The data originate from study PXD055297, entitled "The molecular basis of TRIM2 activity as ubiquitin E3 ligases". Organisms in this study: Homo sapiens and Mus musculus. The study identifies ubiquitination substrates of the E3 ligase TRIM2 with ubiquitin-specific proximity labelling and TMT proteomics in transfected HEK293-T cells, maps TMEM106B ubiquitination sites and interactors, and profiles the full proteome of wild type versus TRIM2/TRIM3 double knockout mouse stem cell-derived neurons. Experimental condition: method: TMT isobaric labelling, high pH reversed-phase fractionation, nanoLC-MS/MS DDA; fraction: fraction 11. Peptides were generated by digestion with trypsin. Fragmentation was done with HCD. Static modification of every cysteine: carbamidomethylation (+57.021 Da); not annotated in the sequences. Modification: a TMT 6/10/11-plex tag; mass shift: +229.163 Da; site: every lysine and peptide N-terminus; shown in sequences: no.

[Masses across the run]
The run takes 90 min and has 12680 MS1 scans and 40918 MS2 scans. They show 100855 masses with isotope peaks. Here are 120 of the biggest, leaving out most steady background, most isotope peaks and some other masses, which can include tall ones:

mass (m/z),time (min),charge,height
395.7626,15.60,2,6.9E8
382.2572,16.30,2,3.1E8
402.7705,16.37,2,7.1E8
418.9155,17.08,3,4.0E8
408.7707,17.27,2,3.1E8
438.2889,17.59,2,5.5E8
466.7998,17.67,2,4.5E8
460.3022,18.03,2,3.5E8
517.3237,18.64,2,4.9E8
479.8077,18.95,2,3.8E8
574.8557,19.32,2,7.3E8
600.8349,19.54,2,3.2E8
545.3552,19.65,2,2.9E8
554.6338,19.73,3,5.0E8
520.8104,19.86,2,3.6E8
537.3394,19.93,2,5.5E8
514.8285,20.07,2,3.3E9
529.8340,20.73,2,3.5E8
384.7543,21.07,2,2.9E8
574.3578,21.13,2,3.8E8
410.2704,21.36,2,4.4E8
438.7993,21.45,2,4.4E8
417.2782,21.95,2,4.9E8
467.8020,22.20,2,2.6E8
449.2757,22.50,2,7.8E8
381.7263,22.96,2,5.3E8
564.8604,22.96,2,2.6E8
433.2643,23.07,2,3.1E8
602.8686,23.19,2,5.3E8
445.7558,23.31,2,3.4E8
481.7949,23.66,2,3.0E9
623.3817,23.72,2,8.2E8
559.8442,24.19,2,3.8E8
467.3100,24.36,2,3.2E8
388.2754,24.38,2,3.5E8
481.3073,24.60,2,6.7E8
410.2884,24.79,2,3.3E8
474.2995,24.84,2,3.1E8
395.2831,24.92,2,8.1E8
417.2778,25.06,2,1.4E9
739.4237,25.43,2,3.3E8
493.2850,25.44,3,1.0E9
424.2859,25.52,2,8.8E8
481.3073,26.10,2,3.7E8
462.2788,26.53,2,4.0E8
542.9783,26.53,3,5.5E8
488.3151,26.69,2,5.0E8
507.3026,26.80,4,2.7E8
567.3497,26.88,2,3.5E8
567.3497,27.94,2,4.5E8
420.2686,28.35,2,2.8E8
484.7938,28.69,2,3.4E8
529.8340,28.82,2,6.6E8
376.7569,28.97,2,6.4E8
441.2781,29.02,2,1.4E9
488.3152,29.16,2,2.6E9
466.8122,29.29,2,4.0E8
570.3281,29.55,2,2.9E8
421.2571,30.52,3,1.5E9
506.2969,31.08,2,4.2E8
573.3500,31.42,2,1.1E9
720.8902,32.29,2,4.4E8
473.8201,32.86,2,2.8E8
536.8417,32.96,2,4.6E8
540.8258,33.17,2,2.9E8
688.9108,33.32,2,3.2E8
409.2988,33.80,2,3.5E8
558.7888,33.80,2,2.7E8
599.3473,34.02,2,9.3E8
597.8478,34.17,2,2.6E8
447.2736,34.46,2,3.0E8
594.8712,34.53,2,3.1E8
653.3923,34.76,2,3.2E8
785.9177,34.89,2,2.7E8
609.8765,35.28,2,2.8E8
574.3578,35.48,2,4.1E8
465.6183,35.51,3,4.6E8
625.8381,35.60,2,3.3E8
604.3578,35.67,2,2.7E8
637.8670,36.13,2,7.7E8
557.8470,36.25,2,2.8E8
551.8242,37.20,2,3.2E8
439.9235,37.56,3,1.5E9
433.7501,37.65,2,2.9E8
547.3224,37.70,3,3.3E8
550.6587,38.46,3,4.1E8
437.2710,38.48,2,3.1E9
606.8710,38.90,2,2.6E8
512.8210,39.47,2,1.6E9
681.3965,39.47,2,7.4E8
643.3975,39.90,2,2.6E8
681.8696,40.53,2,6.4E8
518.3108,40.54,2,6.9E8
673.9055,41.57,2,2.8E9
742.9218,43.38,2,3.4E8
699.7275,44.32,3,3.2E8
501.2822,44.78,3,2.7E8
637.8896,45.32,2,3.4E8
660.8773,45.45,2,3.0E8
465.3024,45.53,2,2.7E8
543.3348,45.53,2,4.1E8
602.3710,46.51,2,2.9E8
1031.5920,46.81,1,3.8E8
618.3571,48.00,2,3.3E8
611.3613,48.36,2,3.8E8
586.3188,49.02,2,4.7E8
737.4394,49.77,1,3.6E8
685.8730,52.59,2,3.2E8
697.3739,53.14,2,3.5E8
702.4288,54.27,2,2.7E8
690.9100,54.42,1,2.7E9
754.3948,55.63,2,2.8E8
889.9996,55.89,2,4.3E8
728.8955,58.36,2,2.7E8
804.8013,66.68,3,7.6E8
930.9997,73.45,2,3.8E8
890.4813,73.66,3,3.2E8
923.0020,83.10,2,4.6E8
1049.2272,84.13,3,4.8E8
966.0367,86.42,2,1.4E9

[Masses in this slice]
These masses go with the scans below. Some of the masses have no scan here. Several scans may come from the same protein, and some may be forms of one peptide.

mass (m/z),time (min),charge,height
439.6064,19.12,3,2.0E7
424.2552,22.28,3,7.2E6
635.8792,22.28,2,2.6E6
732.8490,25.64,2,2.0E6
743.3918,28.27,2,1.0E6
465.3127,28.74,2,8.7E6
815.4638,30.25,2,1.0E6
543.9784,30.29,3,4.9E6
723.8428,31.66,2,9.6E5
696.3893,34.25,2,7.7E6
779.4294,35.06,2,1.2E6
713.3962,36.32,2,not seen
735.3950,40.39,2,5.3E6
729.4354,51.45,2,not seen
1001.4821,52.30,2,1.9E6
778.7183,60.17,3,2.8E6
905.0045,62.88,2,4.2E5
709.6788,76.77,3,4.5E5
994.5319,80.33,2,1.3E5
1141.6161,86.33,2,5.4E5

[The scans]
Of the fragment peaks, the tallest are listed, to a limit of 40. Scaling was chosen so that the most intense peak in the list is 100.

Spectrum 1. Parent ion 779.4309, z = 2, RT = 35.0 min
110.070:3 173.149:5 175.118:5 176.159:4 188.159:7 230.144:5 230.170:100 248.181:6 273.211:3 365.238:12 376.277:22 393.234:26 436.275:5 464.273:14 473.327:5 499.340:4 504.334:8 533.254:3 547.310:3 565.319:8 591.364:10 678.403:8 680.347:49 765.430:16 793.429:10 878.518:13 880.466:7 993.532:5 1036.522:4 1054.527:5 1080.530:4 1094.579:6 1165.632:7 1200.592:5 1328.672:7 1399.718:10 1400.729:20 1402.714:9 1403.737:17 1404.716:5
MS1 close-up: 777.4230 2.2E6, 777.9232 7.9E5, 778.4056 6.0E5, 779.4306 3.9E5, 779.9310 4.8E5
Assignment: YATDISSSQK 99%
Fragment assignments:
230.170  cleaved tag
365.238  a1
376.277  y1
393.234  b1
436.275  a2
464.273  b2
504.334  y2
547.310  b3-H2O
565.319  b3
591.364  y3
678.403  y4
680.347  b4
765.430  y5
793.429  b5
878.518  y6
880.466  b6
993.532  y7
1036.522  b8-H2O
1054.527  b8
1094.579  y8
1165.632  y9

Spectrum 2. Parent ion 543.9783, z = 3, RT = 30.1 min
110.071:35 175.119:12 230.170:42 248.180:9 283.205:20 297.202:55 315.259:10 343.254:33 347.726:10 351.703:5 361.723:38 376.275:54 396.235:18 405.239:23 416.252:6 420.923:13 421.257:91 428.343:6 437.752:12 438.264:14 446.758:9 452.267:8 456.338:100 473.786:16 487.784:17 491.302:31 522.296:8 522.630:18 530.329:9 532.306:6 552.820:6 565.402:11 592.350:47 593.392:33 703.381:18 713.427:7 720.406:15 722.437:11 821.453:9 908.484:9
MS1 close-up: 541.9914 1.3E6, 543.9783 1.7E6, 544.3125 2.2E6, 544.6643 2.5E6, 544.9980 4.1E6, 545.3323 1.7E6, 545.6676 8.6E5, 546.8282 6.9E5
Assignment: ILHESTQTDK 99%
Fragment assignments:
110.071  imm(H)
230.170  cleaved tag
297.202  b3++
315.259  a1
343.254  b1
351.703  y4-H2O++
361.723  b4++
376.275  y1
396.235  b5-H2O++
405.239  b5++
428.343  a2
446.758  b6-H2O++
456.338  b2
491.302  y2
565.402  a3
592.350  y3
593.392  b3
703.381  y4-NH3
720.406  y4
722.437  b4
821.453  y5
908.484  y6

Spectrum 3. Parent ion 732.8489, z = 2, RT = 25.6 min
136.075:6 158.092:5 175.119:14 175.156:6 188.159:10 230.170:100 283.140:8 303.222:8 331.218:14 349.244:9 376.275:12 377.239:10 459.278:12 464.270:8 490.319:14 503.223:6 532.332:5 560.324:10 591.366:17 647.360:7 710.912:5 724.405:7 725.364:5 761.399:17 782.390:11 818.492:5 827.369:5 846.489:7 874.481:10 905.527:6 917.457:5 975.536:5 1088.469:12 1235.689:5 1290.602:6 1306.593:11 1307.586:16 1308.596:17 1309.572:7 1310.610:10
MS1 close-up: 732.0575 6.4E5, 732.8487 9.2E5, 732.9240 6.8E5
Assignment: FSSSSGYGGGSSR 99%
Fragment assignments:
136.075  imm(Y)
158.092  y1-NH3
175.119  y1
230.170  cleaved tag
349.244  a1
377.239  b1
464.270  b2
503.223  y6-NH3
725.364  b5
782.390  b6
827.369  y9
1088.469  y12
1290.602  b12
Probably mixed in: TQTSNITNK (2+, m/z 732.92): y1 376.275, b2 459.278, y2 490.319, b3 560.324, y3 591.366, b4 647.360, b5 761.399, y5 818.492, b6 874.481, y6 905.527, b7 975.536

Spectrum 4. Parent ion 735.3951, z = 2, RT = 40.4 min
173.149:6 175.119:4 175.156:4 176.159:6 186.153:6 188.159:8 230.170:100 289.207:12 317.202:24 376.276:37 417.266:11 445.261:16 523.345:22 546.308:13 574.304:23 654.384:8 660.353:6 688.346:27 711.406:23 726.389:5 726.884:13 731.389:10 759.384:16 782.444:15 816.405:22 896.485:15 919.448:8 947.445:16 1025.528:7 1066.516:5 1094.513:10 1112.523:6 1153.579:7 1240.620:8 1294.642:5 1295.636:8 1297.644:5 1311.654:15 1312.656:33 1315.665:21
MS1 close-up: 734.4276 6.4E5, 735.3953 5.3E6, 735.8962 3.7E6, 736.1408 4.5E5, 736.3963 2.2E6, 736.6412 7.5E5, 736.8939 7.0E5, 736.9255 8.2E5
Assignment: SQENAGMFK 99%
Fragment assignments:
230.170  cleaved tag
289.207  a1
317.202  b1
376.276  y1
417.266  a2
445.261  b2
523.345  y2
546.308  a3
574.304  b3
654.384  y3
660.353  a4
688.346  b4
711.406  y4
726.389  parent-H2O++
726.884  parent-NH3++
731.389  a5
759.384  b5
782.444  y5
816.405  b6
896.485  y6
919.448  a7
947.445  b7
1025.528  y7
1066.516  a8
1094.513  b8
1153.579  y8

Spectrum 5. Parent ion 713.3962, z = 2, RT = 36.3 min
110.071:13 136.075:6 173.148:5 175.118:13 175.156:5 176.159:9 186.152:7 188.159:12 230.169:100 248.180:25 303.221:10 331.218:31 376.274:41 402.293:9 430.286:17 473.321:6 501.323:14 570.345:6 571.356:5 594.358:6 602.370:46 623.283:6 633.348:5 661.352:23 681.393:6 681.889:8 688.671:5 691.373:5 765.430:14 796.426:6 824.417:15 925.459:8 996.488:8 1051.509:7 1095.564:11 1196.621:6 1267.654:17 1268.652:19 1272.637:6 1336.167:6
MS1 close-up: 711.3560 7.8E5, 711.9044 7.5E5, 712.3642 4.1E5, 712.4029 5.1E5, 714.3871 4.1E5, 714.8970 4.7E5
Assignment: TVACYPEK 99%
Fragment assignments:
136.075  imm(Y)
230.169  cleaved tag
303.221  a1
331.218  b1
376.274  y1
402.293  a2
430.286  b2
473.321  a3
501.323  b3
602.370  y3
661.352  b4
765.430  y4
796.426  a5
824.417  b5
925.459  y5
996.488  y6
1095.564  y7

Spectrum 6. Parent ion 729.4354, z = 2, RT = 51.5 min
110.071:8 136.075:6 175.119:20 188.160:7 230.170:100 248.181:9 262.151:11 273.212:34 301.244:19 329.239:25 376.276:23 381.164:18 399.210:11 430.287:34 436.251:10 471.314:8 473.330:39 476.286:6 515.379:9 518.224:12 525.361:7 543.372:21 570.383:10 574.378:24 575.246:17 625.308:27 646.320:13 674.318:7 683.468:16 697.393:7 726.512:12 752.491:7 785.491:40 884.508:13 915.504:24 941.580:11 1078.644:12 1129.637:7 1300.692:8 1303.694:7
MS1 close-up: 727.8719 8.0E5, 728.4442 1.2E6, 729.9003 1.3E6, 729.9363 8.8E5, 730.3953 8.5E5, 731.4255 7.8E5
Assignment: VTLPEDTPK 99%
Fragment assignments:
230.170  cleaved tag
301.244  a1
329.239  b1
376.276  y1
430.287  b2
473.330  y2
515.379  a3
525.361  b3-H2O
543.372  b3
574.378  y3
884.508  b6
915.504  y6
1129.637  y8

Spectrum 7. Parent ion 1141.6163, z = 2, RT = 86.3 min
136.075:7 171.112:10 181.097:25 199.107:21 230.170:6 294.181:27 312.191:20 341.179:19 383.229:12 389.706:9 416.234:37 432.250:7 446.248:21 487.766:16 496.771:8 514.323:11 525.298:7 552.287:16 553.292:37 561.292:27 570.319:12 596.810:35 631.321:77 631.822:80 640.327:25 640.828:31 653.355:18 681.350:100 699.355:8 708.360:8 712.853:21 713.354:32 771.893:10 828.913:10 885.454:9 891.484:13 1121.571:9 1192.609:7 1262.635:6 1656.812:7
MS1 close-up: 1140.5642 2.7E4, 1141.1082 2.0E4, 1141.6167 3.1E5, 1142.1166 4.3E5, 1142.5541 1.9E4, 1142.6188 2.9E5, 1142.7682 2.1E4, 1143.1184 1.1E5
Assignment: ADHQPLTEASYVNLPTIAL 90%
Fragment assignments:
136.075  imm(Y)
171.112  PT-CO internal
181.097  PT-H2O internal
199.107  PT internal
230.170  cleaved tag
294.181  PLT-H2O internal
312.191  PLT internal
383.229  PTIA internal
416.234  b2
514.323  y5
525.298  a3
553.292  b3
596.810  b9++
631.321  b10-H2O++
631.822  b10-H2O++ 13C
640.327  b10++
640.828  b10++ 13C
653.355  a4
681.350  b4
712.853  b11-H2O++
713.354  b11-H2O++ 13C
891.484  b6
1121.571  b8
1192.609  b9

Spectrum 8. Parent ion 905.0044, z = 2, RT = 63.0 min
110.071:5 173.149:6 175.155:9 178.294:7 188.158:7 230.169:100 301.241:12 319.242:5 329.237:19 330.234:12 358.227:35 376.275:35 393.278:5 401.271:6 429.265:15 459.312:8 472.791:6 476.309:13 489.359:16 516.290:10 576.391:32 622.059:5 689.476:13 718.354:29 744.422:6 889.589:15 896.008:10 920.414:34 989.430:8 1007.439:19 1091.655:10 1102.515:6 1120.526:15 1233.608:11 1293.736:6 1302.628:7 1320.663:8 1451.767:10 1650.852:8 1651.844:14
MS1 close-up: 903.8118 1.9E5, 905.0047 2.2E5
Assignment: QASSDSDSILSLK 99%
Fragment assignments:
230.169  cleaved tag
330.234  a1
358.227  b1
376.275  y1
401.271  a2
429.265  b2
489.359  y2
516.290  b3
576.391  y3
689.476  y4
718.354  b5
889.589  y6
920.414  b7
989.430  b8-H2O
1007.439  b8
1091.655  y8
1102.515  b9-H2O
1120.526  b9
1233.608  b10
1302.628  b11-H2O
1451.767  y12

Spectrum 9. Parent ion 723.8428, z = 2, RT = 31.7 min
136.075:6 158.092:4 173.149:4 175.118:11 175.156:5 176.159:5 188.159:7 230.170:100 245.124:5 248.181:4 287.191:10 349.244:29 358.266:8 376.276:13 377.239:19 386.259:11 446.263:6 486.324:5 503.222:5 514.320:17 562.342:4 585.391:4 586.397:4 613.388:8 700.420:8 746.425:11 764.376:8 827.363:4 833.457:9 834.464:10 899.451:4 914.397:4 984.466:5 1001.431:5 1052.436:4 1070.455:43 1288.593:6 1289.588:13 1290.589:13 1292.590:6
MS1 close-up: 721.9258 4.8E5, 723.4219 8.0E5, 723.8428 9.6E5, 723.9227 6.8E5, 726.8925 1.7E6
Relative to scan 3, this peptide measures about 18.01 Da lighter. Recurring here: that scan's b1, y1 and y9. Moved by the same mass: that scan's b2 to 446.263, b6 to 764.376, y12 to 1070.455.
Assignment: FS(-h2o)SSSGYGGGSSR 90%
Fragment assignments:
136.075  imm(Y)
158.092  y1-NH3
175.118  y1
230.170  cleaved tag
245.124  y2-NH3
349.244  a1
377.239  b1
446.263  b2
503.222  y6-NH3
764.376  b6
827.363  y9
914.397  y10
984.466  b8
1001.431  y11
1052.436  y12-H2O
1070.455  y12

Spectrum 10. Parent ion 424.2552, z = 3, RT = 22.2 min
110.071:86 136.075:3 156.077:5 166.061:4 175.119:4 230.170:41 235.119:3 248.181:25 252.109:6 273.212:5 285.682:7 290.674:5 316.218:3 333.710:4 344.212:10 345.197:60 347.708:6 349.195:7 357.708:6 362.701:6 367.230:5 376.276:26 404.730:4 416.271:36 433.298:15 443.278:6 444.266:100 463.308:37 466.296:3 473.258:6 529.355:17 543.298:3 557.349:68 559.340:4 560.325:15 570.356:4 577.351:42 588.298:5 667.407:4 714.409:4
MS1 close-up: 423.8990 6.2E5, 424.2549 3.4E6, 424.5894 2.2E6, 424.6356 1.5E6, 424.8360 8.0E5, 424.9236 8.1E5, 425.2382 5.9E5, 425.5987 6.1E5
Assignment: DVIHNSK 99%
Fragment assignments:
110.071  imm(H)
230.170  cleaved tag
252.109  HN internal
345.197  b1
347.708  b4++
349.195  y4-NH3++
357.708  y4++
376.276  y1
404.730  b5++
416.271  a2
444.266  b2
463.308  y2
529.355  a3
557.349  b3
559.340  y3-H2O
560.325  y3-NH3
577.351  y3
714.409  y4

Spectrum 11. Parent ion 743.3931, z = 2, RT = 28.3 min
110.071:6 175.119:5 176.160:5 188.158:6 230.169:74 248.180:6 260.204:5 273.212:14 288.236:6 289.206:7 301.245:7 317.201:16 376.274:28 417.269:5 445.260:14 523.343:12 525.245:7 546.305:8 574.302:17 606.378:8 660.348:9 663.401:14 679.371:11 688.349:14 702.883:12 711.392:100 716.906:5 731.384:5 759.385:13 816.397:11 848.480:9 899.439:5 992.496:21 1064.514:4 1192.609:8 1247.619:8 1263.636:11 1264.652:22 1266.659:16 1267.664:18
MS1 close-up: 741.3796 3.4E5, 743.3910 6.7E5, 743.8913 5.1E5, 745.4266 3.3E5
Compared with scan 4, the neutral mass is about 16.00 Da heavier. The peaks in common include scan 4's b1, b2, b3, b4, b5, b6, y1 and y2.
Assignment: SQENAGM(ox)FK 99%
Fragment assignments:
230.169  cleaved tag
289.206  a1
317.201  b1
376.274  y1
417.269  a2
445.260  b2
523.343  y2
546.305  a3
574.302  b3
606.378  y3-CH4SO
660.348  a4
663.401  y4-CH4SO
688.349  b4
711.392  parent-CH4SO++
731.384  a5
759.385  b5
816.397  b6
848.480  y6-CH4SO
899.439  b7-CH4SO

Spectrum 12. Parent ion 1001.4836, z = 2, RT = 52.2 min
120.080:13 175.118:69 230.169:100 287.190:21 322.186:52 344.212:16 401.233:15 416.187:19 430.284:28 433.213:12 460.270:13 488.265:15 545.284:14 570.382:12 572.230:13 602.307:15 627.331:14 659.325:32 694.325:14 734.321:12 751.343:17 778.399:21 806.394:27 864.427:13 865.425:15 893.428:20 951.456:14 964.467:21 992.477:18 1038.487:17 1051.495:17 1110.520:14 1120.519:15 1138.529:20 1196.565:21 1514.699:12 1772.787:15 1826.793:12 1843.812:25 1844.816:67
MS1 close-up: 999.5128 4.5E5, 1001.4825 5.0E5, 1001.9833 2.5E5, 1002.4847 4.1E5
Assignment: GGGSGGGFSASSLGGGFGGGSR 99%
Fragment assignments:
120.080  imm(F)
175.118  y1
230.169  cleaved tag
287.190  b1
344.212  b2
401.233  b3
416.187  y5-NH3
433.213  y5
460.270  a4
488.265  b4
545.284  b5
602.307  b6
659.325  b7
694.325  y8
734.321  y9-NH3
751.343  y9
778.399  a8
806.394  b8
864.427  y10
893.428  b9
951.456  y11
964.467  b10
992.477  parent-H2O++
1038.487  y12
1051.495  b11
1120.519  b12-H2O
1138.529  b12
1196.565  y14
1514.699  y18

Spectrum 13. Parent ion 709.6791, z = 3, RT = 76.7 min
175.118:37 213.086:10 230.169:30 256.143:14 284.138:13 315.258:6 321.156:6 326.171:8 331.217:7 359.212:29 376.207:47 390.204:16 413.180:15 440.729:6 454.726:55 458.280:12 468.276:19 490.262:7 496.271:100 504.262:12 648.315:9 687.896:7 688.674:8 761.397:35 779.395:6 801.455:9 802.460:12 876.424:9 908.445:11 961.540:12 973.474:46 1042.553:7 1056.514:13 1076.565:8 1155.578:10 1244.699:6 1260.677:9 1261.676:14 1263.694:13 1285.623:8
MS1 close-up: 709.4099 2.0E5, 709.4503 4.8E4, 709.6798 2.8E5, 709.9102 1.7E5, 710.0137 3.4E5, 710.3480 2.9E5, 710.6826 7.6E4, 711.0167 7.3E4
Assignment: EHPWEVM(ox)PDLYFYR 99%
Fragment assignments:
175.118  y1
213.086  PD internal
230.169  cleaved tag
256.143  PW-CO internal
284.138  PW internal
321.156  y2-NH3
326.171  PDL internal
331.217  a1
359.212  b1
390.204  b4++
413.180  PWE internal
454.726  b5++
468.276  a2
496.271  b2
504.262  b6++
648.315  y4
761.397  y5
779.395  b4
876.424  y6
908.445  b5
973.474  y7
1056.514  y8-CH4SO
1155.578  y9-CH4SO

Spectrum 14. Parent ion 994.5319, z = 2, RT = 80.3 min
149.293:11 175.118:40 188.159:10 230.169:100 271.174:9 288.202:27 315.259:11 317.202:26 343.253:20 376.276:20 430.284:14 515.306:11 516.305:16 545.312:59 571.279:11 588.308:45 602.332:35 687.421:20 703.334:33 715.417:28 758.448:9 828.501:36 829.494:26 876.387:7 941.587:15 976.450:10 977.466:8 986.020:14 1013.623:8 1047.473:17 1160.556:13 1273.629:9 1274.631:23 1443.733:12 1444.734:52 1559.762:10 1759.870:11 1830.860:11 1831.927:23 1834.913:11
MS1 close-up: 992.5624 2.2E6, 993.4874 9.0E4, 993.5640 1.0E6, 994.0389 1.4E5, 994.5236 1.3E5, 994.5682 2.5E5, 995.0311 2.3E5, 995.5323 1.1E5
Assignment: SLDGILLATGDDNGEIR 99%
Fragment assignments:
175.118  y1
230.169  cleaved tag
271.174  y2-NH3
288.202  y2
317.202  b1
430.284  b2
545.312  b3
571.279  y5-NH3
588.308  y5
602.332  b4
687.421  a5
703.334  y6
715.417  b5
828.501  b6
941.587  b7
986.020  parent-NH3++
1047.473  y10
1160.556  y11
1273.629  y12
1443.733  y14

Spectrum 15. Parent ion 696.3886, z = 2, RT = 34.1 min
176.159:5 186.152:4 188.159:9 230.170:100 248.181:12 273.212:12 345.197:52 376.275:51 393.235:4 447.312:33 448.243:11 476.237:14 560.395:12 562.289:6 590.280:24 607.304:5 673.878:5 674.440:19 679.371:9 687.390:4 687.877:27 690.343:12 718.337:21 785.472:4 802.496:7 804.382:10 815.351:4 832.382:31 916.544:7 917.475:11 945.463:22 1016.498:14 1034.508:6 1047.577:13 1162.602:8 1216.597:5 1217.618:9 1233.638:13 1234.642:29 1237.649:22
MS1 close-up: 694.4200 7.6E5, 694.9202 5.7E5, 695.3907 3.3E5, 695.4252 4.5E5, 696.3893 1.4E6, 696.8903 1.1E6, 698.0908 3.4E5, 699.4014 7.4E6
Assignment: DMNQNLAK 99%
Fragment assignments:
230.170  cleaved tag
345.197  b1
376.275  y1
393.235  y5-NH3++
447.312  y2
448.243  a2
476.237  b2
560.395  y3
562.289  a3
590.280  b3
674.440  y4
687.390  parent-H2O++
687.877  parent-NH3++
690.343  a4
718.337  b4
785.472  y5-NH3
802.496  y5
804.382  a5
815.351  b5-NH3
832.382  b5
916.544  y6
917.475  a6
945.463  b6
1016.498  b7
1047.577  y7

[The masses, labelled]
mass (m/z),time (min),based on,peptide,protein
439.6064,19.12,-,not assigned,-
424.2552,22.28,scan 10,DVIHNSK,Mthfd1l
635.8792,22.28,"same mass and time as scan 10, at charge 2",DVIHNSK,Mthfd1l
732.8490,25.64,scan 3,FSSSSGYGGGSSR,"KRT9 of Homo sapiens (or a close relative), a contaminant"
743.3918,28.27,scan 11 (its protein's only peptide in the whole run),SQENAGM(ox)FK,Tmtc4 (rests on one peptide)
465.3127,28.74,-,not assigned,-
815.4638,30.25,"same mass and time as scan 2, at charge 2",ILHESTQTDK,Mthfd1l
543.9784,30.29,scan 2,ILHESTQTDK,Mthfd1l
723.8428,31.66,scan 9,FS(-h2o)SSSGYGGGSSR,"KRT9 of Homo sapiens (or a close relative), a contaminant"
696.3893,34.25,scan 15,DMNQNLAK,Mthfd1l
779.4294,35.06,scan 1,YATDISSSQK,Apc
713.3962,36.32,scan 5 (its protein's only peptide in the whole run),TVACYPEK,Sesn2 (rests on one peptide)
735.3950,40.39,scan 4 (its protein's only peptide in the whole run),SQENAGMFK,Tmtc4 (rests on one peptide)
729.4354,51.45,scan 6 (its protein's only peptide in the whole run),VTLPEDTPK,Bombesin receptor-activated protein C6orf89 homolog (Q99KU6) (rests on one peptide)
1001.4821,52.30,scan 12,GGGSGGGFSASSLGGGFGGGSR,"KRT9 of Homo sapiens (or a close relative), a contaminant"
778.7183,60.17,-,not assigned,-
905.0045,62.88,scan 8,QASSDSDSILSLK,Apc
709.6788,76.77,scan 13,EHPWEVM(ox)PDLYFYR,Rpsa (or a close relative)
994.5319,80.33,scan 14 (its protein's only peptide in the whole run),SLDGILLATGDDNGEIR,Apaf1 (rests on one peptide)
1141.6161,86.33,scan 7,ADHQPLTEASYVNLPTIAL,Rpsa (or a close relative)

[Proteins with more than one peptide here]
- Scans 1 and 8: 2 peptides of Adenomatous polyposis coli protein (Apc, Q61315). These scans cover residues 1182-1191 and 2127-2139 of its 2845 residues.
- Scans 2, 10 and 15: 3 peptides of Monofunctional C1-tetrahydrofolate synthase, mitochondrial (Mthfd1l, Q3V3R1). These scans cover residues 76-82, 112-119 and 506-515 of its 977 residues.
- Scans 3, 9 and 12: 2 peptides of Keratin, type I cytoskeletal 9 (KRT9, P35527, Homo sapiens), a common contaminant. These scans cover residues 47-59 and 74-95 of its 623 residues.
- Scans 7 and 13: 2 peptides of Small ribosomal subunit protein uS2 (Rpsa, P14206). These scans cover residues 129-147 and 192-205 of its 295 residues. Each could also come from a close relative.